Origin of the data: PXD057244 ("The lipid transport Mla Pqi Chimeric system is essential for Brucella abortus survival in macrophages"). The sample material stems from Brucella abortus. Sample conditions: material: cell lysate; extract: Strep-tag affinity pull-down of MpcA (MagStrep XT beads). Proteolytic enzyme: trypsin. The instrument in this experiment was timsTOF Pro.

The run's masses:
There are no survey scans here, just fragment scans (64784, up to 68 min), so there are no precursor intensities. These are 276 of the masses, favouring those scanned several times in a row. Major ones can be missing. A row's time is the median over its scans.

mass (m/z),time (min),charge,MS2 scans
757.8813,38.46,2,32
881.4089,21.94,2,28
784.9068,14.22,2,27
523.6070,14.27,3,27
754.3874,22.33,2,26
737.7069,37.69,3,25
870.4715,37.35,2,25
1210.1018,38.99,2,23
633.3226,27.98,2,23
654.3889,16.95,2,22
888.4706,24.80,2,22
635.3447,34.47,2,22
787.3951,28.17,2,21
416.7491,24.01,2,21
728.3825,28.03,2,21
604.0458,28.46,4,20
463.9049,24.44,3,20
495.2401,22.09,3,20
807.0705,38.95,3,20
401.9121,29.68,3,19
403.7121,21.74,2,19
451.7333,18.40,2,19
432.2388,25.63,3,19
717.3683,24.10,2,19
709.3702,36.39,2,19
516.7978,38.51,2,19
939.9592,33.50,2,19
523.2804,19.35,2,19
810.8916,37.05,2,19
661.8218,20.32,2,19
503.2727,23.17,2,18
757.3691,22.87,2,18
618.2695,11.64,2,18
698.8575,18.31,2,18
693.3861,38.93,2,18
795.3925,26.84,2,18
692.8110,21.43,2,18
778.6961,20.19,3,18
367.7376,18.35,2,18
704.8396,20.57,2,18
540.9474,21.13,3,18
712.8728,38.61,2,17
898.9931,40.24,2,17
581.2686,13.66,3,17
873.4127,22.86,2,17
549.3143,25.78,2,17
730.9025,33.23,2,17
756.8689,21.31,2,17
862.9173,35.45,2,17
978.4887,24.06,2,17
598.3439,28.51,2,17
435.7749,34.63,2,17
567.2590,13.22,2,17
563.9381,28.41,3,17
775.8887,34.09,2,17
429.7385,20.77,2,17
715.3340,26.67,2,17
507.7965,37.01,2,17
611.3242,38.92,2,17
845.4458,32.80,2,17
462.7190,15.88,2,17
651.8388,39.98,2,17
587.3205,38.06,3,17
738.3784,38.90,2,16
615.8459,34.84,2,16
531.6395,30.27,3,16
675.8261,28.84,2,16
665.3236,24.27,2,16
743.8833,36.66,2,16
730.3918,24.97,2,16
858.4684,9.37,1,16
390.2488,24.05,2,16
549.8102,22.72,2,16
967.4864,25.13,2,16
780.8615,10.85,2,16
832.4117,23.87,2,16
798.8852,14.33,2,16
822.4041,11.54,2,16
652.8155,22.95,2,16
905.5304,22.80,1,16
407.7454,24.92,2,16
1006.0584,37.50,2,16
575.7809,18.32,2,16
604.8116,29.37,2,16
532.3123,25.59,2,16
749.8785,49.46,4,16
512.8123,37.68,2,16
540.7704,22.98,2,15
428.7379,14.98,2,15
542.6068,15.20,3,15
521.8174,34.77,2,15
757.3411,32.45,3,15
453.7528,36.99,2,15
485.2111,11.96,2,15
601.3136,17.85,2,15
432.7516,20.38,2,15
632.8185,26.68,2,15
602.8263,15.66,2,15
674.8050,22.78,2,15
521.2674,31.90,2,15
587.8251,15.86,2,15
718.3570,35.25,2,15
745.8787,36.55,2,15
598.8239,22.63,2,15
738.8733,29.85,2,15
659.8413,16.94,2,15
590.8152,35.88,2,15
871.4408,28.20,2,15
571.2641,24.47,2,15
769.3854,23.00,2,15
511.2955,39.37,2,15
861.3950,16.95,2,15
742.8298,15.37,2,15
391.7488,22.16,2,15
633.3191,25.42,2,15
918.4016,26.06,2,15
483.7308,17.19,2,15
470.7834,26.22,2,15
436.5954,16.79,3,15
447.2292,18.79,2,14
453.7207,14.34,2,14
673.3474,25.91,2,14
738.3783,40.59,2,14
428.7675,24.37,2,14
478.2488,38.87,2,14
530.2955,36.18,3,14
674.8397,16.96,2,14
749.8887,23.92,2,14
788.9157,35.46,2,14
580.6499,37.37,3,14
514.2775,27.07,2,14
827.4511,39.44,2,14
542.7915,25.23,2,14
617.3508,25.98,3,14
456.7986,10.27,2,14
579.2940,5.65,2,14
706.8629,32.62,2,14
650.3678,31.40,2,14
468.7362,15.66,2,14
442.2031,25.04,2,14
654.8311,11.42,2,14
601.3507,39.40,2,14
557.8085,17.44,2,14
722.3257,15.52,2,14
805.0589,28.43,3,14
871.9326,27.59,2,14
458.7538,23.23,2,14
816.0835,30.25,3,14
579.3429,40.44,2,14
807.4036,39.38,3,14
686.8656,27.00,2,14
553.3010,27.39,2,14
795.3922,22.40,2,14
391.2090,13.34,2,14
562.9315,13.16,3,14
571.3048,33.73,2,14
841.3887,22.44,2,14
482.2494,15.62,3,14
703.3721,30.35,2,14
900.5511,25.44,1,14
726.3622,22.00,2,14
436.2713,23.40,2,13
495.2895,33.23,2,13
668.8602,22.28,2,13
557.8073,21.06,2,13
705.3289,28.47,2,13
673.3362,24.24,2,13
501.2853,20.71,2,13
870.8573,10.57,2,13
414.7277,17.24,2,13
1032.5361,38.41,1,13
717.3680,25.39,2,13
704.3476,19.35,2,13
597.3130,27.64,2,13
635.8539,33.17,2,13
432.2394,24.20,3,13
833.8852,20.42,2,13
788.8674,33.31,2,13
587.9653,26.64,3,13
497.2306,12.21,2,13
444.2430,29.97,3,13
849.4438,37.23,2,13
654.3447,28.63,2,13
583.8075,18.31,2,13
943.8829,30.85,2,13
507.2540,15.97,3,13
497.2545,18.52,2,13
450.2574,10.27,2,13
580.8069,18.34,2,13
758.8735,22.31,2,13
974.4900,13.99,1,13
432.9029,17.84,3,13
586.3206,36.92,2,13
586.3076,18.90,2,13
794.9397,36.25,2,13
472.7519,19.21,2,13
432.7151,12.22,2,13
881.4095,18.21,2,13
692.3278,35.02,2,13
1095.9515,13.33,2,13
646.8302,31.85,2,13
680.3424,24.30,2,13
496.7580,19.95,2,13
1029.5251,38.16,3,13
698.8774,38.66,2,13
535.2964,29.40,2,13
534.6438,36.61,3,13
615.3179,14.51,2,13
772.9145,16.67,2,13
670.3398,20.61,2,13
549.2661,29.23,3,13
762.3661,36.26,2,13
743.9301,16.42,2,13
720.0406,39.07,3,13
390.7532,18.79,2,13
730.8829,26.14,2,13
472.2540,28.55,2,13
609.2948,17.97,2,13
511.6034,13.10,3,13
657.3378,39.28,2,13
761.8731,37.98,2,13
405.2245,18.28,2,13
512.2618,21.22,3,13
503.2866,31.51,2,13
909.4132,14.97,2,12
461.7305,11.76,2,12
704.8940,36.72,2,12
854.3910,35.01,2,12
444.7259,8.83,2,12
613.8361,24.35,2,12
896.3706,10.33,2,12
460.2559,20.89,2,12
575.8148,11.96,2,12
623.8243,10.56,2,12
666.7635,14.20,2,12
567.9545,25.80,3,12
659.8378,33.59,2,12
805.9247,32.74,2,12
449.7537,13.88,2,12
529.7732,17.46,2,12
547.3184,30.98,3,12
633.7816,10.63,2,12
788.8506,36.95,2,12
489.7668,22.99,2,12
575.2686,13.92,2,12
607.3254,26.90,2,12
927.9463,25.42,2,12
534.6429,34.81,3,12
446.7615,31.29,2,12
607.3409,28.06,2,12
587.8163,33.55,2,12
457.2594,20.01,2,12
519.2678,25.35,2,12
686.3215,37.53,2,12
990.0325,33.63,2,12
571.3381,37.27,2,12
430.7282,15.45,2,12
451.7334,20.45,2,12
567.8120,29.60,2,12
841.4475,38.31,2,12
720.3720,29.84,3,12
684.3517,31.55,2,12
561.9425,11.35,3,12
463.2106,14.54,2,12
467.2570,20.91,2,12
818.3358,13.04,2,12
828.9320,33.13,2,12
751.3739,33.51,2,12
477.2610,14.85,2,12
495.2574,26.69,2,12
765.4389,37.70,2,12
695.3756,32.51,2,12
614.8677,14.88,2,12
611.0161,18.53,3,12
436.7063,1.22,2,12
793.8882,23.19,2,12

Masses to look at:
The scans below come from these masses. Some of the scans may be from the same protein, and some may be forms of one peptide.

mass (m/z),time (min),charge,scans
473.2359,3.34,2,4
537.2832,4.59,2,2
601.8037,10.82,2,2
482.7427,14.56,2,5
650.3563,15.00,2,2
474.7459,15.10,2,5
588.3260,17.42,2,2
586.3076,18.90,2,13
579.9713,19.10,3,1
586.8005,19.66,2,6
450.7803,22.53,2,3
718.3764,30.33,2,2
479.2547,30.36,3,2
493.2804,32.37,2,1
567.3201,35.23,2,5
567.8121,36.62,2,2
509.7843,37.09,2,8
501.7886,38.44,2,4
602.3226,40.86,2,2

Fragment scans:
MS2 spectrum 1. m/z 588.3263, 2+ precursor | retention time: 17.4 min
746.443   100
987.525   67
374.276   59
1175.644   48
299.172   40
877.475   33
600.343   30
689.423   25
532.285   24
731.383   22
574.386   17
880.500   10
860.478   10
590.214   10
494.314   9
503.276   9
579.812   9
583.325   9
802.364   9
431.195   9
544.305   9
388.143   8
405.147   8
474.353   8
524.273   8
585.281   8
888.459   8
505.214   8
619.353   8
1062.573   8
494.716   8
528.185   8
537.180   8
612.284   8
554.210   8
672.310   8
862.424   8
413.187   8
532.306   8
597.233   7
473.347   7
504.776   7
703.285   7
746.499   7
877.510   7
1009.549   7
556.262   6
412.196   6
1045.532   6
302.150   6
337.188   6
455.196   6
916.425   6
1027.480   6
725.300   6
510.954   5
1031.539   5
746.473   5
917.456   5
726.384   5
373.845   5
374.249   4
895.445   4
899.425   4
Best candidate: LGQMGDTVKVK, 0.99
Explained peaks:
299.172	b3
374.276	y3
405.147	int. MGDT
412.196	b4-H2O
413.187	b4-NH3
473.347	y4
503.276	y9(2+)
574.386	y5
579.812	parent-NH3(2+)
689.423	y6
746.443	y7
802.364	b8
877.475	y8
987.525	y9-H2O
1045.532	y10-NH3
1062.573	y10
1175.644	parent

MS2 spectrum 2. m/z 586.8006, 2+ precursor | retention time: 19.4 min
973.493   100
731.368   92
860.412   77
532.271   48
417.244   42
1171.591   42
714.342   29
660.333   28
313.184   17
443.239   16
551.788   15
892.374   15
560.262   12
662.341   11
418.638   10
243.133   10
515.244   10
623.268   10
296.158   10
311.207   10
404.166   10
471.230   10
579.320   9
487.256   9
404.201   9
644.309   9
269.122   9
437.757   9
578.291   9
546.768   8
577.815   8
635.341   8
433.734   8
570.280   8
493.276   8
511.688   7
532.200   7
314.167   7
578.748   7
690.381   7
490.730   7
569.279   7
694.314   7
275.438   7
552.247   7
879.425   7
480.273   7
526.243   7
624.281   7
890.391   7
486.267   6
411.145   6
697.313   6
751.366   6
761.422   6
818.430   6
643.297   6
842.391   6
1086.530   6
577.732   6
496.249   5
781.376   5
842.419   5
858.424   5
Best candidate: AQLEAQN(deam)LER, 0.99
Explained peaks:
243.133	int. LE
296.158	b3-NH3
313.184	b3
417.244	y3
487.256	y8(2+)
496.249	b5-NH3
515.244	y4-NH3
532.271	y4
578.291	parent-NH3(2+)
643.297	y5-NH3
660.333	y5
714.342	y6-NH3
731.368	y6
842.391	y7-H2O
860.412	y7
973.493	y8

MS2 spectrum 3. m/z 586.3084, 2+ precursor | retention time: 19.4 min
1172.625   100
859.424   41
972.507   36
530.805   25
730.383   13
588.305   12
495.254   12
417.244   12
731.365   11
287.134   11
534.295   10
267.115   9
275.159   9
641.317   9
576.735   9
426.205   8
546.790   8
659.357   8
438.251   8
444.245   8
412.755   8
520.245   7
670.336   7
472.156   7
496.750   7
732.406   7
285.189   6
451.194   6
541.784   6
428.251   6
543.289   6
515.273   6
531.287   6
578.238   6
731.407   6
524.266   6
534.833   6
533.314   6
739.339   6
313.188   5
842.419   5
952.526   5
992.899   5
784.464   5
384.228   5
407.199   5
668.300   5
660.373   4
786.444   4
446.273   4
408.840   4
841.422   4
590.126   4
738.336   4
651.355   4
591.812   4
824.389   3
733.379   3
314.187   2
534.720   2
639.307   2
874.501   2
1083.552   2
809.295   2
Compared with scan 2, this peptide measures about 0.98 Da lighter. Shared peaks include scan 2's b3 and y3. Shifted by that mass: that scan's y4 to 531.287, y6 to 730.383, y7 to 859.424, y8 to 972.507.
Best candidate: AQLEAQNLER, 0.99
Explained peaks:
285.189	a3
287.134	y2-NH3
313.188	b3
417.244	y3
495.254	b5-H2O
531.287	y4
541.784	y9-H2O(2+)
641.317	b6
730.383	y6
738.336	b7-NH3
859.424	y7
972.507	y8

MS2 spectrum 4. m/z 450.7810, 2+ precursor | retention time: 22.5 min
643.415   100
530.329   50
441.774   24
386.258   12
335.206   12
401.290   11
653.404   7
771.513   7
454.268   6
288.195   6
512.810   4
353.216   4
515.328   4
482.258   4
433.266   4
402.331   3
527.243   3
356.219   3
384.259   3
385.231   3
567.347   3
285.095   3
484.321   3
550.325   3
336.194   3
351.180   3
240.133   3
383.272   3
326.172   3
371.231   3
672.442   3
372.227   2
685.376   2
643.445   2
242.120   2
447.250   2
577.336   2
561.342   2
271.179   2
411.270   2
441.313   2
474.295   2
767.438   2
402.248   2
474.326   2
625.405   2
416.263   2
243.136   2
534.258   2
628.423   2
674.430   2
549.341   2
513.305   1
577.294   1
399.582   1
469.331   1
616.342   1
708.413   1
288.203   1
Best candidate: EKLEILR, 0.99
Explained peaks:
240.133	b2-H2O
243.136	int. LE
271.179	y2-NH3
288.203	y2
353.216	b3-H2O
356.219	int. LEI
371.231	b3
384.259	y3-NH3
386.258	y6(2+)
401.290	y3
441.774	parent-H2O(2+)
482.258	b4-H2O
513.305	y4-NH3
530.329	y4
625.405	y5-H2O
643.415	y5
771.513	y6

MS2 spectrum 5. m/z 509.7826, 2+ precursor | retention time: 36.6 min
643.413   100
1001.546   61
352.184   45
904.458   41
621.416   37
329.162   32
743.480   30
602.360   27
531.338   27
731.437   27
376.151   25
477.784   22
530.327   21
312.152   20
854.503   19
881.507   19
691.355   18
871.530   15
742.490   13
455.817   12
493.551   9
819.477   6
Best candidate: M(ox)EVILLER, 0.99
Explained peaks:
376.151	b3
477.784	parent-CH4SO(2+)
530.327	y4
643.413	y5
742.490	y6
854.503	y7-NH3
871.530	y7

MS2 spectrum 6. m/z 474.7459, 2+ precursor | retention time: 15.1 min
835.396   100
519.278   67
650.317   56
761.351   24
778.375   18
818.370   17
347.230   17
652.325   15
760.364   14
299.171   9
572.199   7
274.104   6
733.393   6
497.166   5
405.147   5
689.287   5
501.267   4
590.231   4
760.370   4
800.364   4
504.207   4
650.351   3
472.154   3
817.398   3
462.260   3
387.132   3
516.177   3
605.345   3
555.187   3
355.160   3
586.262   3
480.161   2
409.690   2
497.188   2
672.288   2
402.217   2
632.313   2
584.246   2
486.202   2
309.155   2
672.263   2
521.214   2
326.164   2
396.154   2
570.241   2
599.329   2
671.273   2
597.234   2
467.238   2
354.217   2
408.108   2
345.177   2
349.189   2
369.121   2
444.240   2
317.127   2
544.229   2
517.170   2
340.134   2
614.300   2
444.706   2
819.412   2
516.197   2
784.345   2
Compared with scan 1, the neutral mass is about 227.16 Da lighter. Shared peaks include that scan's b3. Moved by the same mass: scan 1's y5 to 347.230 (y3 here), y6 to 462.260 (y4 here), y7 to 519.278 (y5 here), y8 to 650.317 (y6 here), y10 to 835.396 (y8 here).
Best candidate: LGQMGDTVK, 0.99
Explained peaks:
274.104	int. GDT
299.171	b3
317.127	int. GQM
347.230	y3
409.690	y8-NH3(2+)
444.240	y4-H2O
462.260	y4
501.267	y5-H2O
519.278	y5
584.246	b6-H2O
632.313	y6-H2O
650.317	y6
760.364	y7-H2O
761.351	y7-NH3
778.375	y7
818.370	y8-NH3
835.396	y8

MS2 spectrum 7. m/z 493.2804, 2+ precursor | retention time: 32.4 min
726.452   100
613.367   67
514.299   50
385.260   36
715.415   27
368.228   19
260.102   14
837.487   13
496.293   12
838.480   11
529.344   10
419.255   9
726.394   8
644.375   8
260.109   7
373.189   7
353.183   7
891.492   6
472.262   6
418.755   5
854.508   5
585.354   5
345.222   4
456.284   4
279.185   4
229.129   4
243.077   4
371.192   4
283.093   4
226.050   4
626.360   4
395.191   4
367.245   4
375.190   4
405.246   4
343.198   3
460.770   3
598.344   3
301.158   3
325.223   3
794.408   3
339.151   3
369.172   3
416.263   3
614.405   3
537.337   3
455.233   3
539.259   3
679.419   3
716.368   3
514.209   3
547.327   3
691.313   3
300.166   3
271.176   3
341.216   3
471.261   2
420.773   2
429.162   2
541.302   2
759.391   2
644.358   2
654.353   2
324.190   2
Best candidate: MQLVEPLR, 0.99
Explained peaks:
243.077	b2-NH3
260.109	b2
271.176	y2-NH3
341.216	int. QLV
367.245	y3-H2O
368.228	y3-NH3
373.189	b3
385.260	y3
418.755	y7-H2O(2+)
455.233	b4-NH3
472.262	b4
496.293	y4-H2O
514.299	y4
613.367	y5
726.452	y6
794.408	b7-NH3
837.487	y7-NH3
854.508	y7
Probable co-eluting peptide: ASLADLAVAR [z=2] - b4 343.198, y3 345.222, y4 416.263, y5 529.344, y6 644.375, y7 715.415

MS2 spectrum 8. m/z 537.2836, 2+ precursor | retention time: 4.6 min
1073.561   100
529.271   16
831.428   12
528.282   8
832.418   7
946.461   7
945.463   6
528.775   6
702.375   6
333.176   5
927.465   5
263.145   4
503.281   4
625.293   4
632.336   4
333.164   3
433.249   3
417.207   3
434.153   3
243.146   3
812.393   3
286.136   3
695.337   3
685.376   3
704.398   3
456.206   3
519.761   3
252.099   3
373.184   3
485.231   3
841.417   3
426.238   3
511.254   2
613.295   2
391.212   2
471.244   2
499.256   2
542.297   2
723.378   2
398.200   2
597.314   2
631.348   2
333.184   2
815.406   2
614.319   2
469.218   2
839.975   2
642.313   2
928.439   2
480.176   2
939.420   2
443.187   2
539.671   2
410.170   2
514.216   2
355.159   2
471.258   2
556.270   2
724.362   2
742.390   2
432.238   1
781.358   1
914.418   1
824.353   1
Best candidate: KNEAQAVADK, 0.99
Explained peaks:
243.146	b2
333.176	y3
355.159	b3-NH3
398.200	b8-NH3(2+)
432.238	y4
443.187	int. NEAQ
503.281	y5
528.282	parent-H2O(2+)
528.775	parent-NH3(2+)
614.319	y6-NH3
625.293	b6-NH3
631.348	y6
642.313	b6
702.375	y7
723.378	b7-H2O
724.362	b7-NH3
831.428	y8
927.465	b9
928.439	y9-NH3
945.463	y9
946.461	y9 iso1
1073.561	parent

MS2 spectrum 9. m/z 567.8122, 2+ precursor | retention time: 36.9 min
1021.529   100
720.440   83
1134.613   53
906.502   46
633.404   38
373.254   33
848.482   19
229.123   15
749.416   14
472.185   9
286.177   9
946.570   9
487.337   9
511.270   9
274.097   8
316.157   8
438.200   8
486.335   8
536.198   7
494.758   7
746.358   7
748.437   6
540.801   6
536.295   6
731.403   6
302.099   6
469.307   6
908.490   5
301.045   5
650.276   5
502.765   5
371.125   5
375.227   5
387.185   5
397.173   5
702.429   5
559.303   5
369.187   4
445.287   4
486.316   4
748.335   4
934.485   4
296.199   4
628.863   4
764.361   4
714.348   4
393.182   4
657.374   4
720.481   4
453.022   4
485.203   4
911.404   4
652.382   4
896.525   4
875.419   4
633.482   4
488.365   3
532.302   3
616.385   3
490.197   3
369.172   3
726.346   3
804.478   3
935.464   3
Best candidate: LN(deam)GESFIVVR, 0.99
Explained peaks:
302.099	int. N(deam)GE
373.254	y3
397.173	b4-H2O
469.307	y4-NH3
486.335	y4
502.765	y9-NH3(2+)
511.270	y9(2+)
559.303	parent-NH3(2+)
616.385	y5-NH3
633.404	y5
702.429	y6-H2O
720.440	y6
906.502	y8
1021.529	y9
1134.613	parent

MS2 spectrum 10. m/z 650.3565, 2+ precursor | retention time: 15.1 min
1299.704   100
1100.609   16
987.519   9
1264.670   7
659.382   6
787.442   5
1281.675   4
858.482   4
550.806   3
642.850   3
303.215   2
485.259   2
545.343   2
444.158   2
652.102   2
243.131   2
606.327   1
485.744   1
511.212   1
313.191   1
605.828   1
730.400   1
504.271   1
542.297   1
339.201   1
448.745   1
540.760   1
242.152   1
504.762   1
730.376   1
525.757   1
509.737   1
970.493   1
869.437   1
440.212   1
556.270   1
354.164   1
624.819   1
Against scan 3, the neutral mass is about 128.10 Da heavier. Shared peaks include scan 3's b3. Shifted by that mass: that scan's y3 to 545.343 (y4 here), y4 to 659.382 (y5 here), y6 to 858.482 (y7 here), y7 to 987.519 (y8 here), y8 to 1100.609 (y9 here).
Best candidate: AQLEAQNLERK, 0.99
Explained peaks:
303.215	y2
313.191	b3
485.259	y8-H2O(2+)
485.744	y8-NH3(2+)
542.297	y9-NH3(2+)
545.343	y4
550.806	y9(2+)
605.828	y10-H2O(2+)
606.327	y10-NH3(2+)
659.382	y5
787.442	y6
858.482	y7
970.493	y8-NH3
987.519	y8
1100.609	y9
1299.704	parent

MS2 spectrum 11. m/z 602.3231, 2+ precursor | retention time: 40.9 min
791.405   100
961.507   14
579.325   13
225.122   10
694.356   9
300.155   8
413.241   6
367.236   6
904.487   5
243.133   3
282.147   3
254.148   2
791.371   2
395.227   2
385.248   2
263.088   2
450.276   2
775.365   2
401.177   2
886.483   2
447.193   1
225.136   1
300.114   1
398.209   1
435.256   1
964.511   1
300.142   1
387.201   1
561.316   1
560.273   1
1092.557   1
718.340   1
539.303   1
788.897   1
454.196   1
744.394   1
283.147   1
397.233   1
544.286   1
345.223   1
Best candidate: ELGLPDSFIGR, 0.99
Explained peaks:
225.122	b2-H2O
243.133	b2
282.147	b3-H2O
300.155	b3
345.223	y3
387.201	y7-H2O(2+)
395.227	b4-H2O
413.241	b4
560.273	int. PDSFI
561.316	y5-H2O
579.325	y5
694.356	y6
791.405	y7
886.483	y8-H2O
904.487	y8
961.507	y9

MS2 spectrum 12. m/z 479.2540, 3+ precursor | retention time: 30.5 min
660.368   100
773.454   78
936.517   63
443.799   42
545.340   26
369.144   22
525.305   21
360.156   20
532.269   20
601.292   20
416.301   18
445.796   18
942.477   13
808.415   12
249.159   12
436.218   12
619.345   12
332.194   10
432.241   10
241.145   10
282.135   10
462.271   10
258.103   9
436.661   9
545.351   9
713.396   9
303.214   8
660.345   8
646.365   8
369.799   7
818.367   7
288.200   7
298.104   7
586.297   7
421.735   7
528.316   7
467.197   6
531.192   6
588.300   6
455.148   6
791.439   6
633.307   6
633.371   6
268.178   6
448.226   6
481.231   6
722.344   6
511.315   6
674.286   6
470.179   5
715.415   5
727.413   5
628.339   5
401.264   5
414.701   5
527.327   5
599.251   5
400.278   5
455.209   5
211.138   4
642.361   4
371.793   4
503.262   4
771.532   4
Best candidate: EADAIYLDEIRK, 0.99
Explained peaks:
298.104	b3-H2O
303.214	y2
369.144	b4-H2O
416.301	y3
525.305	y8(2+)
527.327	y4-H2O
528.316	y4-NH3
545.340	y4
642.361	y5-H2O
660.368	y5
773.454	y6
936.517	y7

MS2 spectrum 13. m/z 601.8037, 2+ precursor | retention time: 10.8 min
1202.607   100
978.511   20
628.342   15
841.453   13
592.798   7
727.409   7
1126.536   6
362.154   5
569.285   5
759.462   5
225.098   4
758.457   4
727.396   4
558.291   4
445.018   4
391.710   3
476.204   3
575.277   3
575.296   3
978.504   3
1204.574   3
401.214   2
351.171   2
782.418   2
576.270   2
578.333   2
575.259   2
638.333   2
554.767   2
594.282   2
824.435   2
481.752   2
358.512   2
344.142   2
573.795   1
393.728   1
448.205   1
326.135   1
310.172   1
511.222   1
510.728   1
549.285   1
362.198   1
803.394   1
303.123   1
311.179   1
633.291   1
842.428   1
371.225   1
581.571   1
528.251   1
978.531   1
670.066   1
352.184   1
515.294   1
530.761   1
Best candidate: SHHNVGGLPER, 0.99
Explained peaks:
225.098	b2
362.154	b3
401.214	y3
448.205	a4
476.204	b4
549.285	y10-H2O(2+)
558.291	y10(2+)
592.798	parent-H2O(2+)
628.342	y6
727.409	y7
841.453	y8
978.511	y9
1202.607	parent

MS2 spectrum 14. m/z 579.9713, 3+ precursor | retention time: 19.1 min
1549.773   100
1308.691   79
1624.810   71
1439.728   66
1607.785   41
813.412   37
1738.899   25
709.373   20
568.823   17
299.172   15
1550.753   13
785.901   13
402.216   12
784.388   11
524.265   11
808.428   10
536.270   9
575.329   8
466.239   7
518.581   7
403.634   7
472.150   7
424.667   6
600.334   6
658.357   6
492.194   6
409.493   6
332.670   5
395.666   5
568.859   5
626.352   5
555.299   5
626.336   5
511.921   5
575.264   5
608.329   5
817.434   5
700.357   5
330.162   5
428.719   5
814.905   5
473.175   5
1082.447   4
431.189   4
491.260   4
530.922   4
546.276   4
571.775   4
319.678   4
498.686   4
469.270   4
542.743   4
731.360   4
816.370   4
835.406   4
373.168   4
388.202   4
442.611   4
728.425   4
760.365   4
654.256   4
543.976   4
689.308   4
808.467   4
Against scan 1, the neutral mass is about 562.25 Da heavier. Shared peaks include that scan's b3. Moved by the same mass, divided by the ion's charge: that scan's y7 to 1308.691 (y12 here), y8 to 1439.728 (y13 here), y9(2+) to 784.388 (y14(2+) here), y10 to 1624.810 (y15 here).
Best candidate: LGQMGDTVKVKDGYAR, 0.99
Explained peaks:
299.172	b3
373.168	int. GDTV
466.239	y4
568.823	y10(2+)
626.336	y11(2+)
784.388	y14(2+)
808.428	y7
1308.691	y12
1439.728	y13
1549.773	y14-H2O
1550.753	y14-NH3
1607.785	y15-NH3
1624.810	y15

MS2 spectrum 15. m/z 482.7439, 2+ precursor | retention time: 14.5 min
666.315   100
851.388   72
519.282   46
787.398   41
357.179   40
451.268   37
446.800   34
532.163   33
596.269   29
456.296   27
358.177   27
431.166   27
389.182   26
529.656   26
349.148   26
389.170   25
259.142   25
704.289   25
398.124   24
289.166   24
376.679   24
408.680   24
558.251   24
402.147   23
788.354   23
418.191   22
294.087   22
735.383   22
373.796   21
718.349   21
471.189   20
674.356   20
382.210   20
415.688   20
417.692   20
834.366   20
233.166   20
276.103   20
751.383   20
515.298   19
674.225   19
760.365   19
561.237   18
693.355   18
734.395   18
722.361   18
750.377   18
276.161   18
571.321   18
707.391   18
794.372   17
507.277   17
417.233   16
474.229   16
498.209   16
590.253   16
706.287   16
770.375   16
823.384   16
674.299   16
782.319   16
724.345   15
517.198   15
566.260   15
Relative to scan 6, the neutral mass is about 16.00 Da heavier. Shared peaks include that scan's y5. Moved by the same mass: that scan's y6 to 666.315, y7 to 794.372, y8 to 851.388.
Best candidate: LGQM(ox)GDTVK, 0.99
Explained peaks:
382.210	b4-CH4SO
389.182	y7-NH3(2+)
417.692	y8-NH3(2+)
474.229	parent-NH3(2+)
519.282	y5
666.315	y6
787.398	y8-CH4SO
794.372	y7
834.366	y8-NH3
851.388	y8

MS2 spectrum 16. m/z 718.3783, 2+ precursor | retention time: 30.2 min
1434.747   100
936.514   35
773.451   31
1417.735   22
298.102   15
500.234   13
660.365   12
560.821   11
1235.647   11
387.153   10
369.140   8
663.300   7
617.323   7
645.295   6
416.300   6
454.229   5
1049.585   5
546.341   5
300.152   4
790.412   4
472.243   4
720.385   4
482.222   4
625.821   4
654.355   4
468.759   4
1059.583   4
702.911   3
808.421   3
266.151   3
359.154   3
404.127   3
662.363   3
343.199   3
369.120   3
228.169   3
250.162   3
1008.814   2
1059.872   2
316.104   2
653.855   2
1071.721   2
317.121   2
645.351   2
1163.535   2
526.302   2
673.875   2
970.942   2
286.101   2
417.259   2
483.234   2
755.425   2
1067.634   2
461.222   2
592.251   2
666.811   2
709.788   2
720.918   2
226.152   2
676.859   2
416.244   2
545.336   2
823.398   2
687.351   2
Same neutral mass as scan 12, at another charge and at about the same time. The peaks in common include scan 12's y3, y4, y5, y6 and y7.
Best candidate: EADAIYLDEIRK, 0.99
Explained peaks:
298.102	b3-H2O
300.152	int. DAI
359.154	a4
369.140	b4-H2O
387.153	b4
416.300	y3
468.759	y7(2+)
472.243	a5
482.222	b5-H2O
500.234	b5
545.336	y4
560.821	y9(2+)
645.295	b6-H2O
645.351	y11-NH3(2+)
653.855	y11(2+)
654.355	y11(2+) iso1
660.365	y5
663.300	b6
773.451	y6
936.514	y7
1049.585	y8
1235.647	y10

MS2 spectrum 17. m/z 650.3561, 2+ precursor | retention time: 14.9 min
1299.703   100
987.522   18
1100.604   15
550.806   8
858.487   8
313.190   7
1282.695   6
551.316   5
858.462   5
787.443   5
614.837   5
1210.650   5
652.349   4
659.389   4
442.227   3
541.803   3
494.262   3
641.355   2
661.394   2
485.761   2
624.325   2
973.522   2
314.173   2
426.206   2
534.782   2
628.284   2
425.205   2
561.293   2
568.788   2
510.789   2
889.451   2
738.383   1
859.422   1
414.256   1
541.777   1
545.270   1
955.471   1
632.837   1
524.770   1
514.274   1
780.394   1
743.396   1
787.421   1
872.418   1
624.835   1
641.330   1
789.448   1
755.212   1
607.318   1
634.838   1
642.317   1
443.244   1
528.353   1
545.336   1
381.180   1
The same precursor as scan 10 and at about the same time. Shared peaks include that scan's b3, y4, y5, y6, y7, y8, y9 and y9(2+).
Best candidate: AQLEAQNLERK, 0.99
Explained peaks:
313.190	b3
314.173	int. LEA
425.205	b4-NH3
442.227	b4
494.262	y8(2+)
541.803	y9-H2O(2+)
545.336	y4
550.806	y9(2+)
568.788	b10-NH3(2+)
614.837	y10(2+)
641.330	b6
641.355	parent-H2O(2+)
659.389	y5
787.443	y6
858.487	y7
987.522	y8
1100.604	y9
1210.650	y10-H2O
1299.703	parent

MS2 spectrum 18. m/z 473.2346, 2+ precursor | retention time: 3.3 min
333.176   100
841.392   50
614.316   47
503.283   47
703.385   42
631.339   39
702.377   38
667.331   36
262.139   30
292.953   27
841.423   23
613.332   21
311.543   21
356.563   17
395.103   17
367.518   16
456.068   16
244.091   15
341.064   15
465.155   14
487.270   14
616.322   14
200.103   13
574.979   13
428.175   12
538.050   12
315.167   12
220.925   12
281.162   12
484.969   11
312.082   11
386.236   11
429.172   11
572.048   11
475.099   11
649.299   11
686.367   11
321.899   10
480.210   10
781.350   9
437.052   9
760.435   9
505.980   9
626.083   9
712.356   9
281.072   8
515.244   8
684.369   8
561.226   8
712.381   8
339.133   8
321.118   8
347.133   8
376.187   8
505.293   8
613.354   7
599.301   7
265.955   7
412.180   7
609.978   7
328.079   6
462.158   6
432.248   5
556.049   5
Compared with scan 8, this peptide measures about 128.10 Da lighter. Shared peaks include scan 8's y3, y4, y5, y6 and y7.
Best candidate: NEAQAVADK, 0.99
Explained peaks:
244.091	b2
262.139	y2
315.167	y3-H2O
333.176	y3
432.248	y4
503.283	y5
613.332	y6-H2O
614.316	y6-NH3
631.339	y6
684.369	y7-H2O
702.377	y7
781.350	b8-H2O

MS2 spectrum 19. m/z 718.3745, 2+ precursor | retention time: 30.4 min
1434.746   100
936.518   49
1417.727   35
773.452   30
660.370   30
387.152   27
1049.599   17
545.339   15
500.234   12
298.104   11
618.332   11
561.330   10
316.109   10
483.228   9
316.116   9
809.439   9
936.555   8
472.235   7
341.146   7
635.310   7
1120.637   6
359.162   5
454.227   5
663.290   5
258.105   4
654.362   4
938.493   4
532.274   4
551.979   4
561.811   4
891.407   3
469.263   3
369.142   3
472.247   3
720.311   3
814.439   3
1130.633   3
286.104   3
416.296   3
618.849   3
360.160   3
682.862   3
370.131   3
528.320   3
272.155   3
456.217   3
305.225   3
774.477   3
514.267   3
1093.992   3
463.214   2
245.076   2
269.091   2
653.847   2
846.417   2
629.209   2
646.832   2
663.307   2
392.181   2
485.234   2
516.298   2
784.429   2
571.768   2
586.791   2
The same neutral mass as scan 12, at another charge and at about the same time. The peaks in common include that scan's y3, y4, y5, y6 and y7.
Best candidate: EADAIYLDEIRK, 0.99
Explained peaks:
245.076	int. DE
298.104	b3-H2O
316.116	b3
369.142	b4-H2O
387.152	b4
392.181	int. YLD
416.296	y3
500.234	b5
516.298	y8-H2O(2+)
528.320	y4-NH3
545.339	y4
618.332	y10(2+)
653.847	y11(2+)
660.370	y5
663.307	b6
773.452	y6
891.407	b8
936.518	y7
1049.599	y8
1120.637	y9

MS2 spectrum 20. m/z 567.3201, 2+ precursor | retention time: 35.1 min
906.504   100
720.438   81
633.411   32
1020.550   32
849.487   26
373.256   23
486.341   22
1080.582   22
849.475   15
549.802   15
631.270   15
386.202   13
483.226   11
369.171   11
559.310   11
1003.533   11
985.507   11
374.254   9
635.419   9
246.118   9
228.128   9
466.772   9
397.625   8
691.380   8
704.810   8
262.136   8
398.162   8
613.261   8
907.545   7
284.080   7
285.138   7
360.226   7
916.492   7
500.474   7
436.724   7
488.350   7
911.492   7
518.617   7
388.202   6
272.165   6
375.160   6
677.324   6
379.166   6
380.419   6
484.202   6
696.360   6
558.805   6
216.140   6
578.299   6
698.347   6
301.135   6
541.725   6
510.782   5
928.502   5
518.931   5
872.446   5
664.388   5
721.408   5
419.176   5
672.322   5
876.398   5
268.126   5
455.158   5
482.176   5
Relative to scan 9, this peptide measures about 0.98 Da lighter. Recurring here: scan 9's y3, y4, y5, y6 and y8. Moved by the same mass, divided by the ion's charge: that scan's y9 to 1020.550, y9(2+) to 510.782.
Best candidate: LNGESFIVVR, 0.99
Explained peaks:
268.126	b3-NH3
360.226	int. FIV
373.256	y3
483.226	b5-H2O
484.202	b5-NH3
486.341	y4
510.782	y9(2+)
558.805	parent-NH3(2+)
631.270	b6-NH3
633.411	y5
720.438	y6
849.487	y7
906.504	y8
1003.533	y9-NH3
1020.550	y9

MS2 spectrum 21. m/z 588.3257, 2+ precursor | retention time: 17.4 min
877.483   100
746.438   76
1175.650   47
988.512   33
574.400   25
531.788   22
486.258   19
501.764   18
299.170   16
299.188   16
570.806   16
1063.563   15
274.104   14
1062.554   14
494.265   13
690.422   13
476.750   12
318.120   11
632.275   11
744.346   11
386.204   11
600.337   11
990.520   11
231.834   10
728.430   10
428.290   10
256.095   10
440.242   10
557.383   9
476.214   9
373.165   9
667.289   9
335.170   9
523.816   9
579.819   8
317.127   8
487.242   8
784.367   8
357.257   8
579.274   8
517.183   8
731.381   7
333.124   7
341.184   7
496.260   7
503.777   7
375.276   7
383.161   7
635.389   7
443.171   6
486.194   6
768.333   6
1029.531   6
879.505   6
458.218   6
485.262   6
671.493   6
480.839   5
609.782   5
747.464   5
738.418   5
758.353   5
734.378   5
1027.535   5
The same precursor as scan 1 and at about the same time. The peaks in common include that scan's b3, y5, y7, y8 and y10.
Best candidate: LGQMGDTVKVK, 0.99
Explained peaks:
256.095	int. GDT-H2O
274.104	int. GDT
299.170	b3
317.127	int. GQM
428.290	int. TVKV
487.242	b5
494.265	y9-H2O(2+)
531.788	y10(2+)
574.400	y5
579.819	parent-NH3(2+)
728.430	y7-H2O
746.438	y7
784.367	b8-H2O
877.483	y8
988.512	y9-NH3
1029.531	b10
1062.554	y10
1063.563	y10 iso1
1175.650	parent

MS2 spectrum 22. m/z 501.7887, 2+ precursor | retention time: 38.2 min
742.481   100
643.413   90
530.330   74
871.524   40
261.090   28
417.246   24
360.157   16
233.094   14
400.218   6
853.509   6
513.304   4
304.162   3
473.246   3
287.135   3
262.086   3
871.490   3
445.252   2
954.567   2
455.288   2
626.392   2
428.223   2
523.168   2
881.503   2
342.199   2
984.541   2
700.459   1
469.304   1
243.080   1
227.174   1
Compared with scan 5, the neutral mass is about 15.99 Da lighter. The peaks in common include scan 5's y4, y5, y6 and y7. Moved by the same mass: that scan's b3 to 360.157.
Best candidate: MEVILLER, 0.99
Explained peaks:
227.174	int. IL
233.094	a2
243.080	b2-H2O
261.090	b2
287.135	y2-NH3
304.162	y2
342.199	int. EVI
360.157	b3
400.218	y3-NH3
417.246	y3
455.288	int. EVIL
469.304	int. ILLE
473.246	b4
513.304	y4-NH3
530.330	y4
626.392	y5-NH3
643.413	y5
742.481	y6
853.509	y7-H2O
871.524	y7

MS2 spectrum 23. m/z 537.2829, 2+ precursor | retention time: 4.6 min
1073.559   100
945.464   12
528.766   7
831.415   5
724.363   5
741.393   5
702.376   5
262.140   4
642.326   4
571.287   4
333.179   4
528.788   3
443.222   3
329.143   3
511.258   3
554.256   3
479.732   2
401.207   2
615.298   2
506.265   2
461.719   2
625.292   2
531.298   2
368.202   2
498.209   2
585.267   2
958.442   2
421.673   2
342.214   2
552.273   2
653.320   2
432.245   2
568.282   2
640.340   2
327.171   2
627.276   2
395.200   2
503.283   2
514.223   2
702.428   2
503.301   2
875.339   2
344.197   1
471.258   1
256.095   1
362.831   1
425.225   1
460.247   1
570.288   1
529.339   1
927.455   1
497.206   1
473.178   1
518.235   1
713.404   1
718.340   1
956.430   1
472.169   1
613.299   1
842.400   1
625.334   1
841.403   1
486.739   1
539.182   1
The same precursor as scan 8 and at about the same time. Shared peaks include that scan's b6, b9, y3, y4, y5, y7, y8 and y9.
Best candidate: KNEAQAVADK, 0.99
Explained peaks:
262.140	y2
333.179	y3
344.197	a3
432.245	y4
443.222	b4
503.283	y5
528.766	parent-NH3(2+)
554.256	b5-NH3
571.287	b5
625.292	b6-NH3
642.326	b6
702.376	y7
724.363	b7-NH3
741.393	b7
831.415	y8
927.455	b9
945.464	y9
1073.559	parent

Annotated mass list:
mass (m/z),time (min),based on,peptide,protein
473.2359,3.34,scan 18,NEAQAVADK,rplI
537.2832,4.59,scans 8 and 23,KNEAQAVADK,rplI
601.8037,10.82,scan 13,SHHNVGGLPER,guaA
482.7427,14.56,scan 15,LGQM(ox)GDTVK,rplI
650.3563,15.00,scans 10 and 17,AQLEAQNLERK,rplI
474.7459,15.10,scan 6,LGQMGDTVK,rplI
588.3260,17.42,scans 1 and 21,LGQMGDTVKVK,rplI
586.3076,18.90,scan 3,AQLEAQNLER,rplI
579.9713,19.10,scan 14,LGQMGDTVKVKDGYAR,rplI
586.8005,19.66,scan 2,AQLEAQN(deam)LER,rplI
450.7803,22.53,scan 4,EKLEILR,guaA
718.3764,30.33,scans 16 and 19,EADAIYLDEIRK,guaA
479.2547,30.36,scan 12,EADAIYLDEIRK,guaA
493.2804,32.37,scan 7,MQLVEPLR,guaA
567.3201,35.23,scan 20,LNGESFIVVR,rplI
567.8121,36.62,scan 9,LN(deam)GESFIVVR,rplI
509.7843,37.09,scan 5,M(ox)EVILLER,rplI
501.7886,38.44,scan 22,MEVILLER,rplI
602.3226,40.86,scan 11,ELGLPDSFIGR,guaA

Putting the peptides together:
- Scans 1, 2, 3, 5, 6, 8, 9, 10, 14, 15, 17, 18, 20, 21, 22 and 23: 9 peptides of Large ribosomal subunit protein bL9 (rplI, Q57ER5). These scans cover residues 1-8, 12-27 and 52-81 of its 189 residues.
- Scans 4, 7, 11, 12, 13, 16 and 19: 5 peptides of GMP synthase [glutamine-hydrolyzing] (guaA, Q577H0). These scans cover residues 352-362, 365-372, 385-395 and 414-432 of its 520 residues.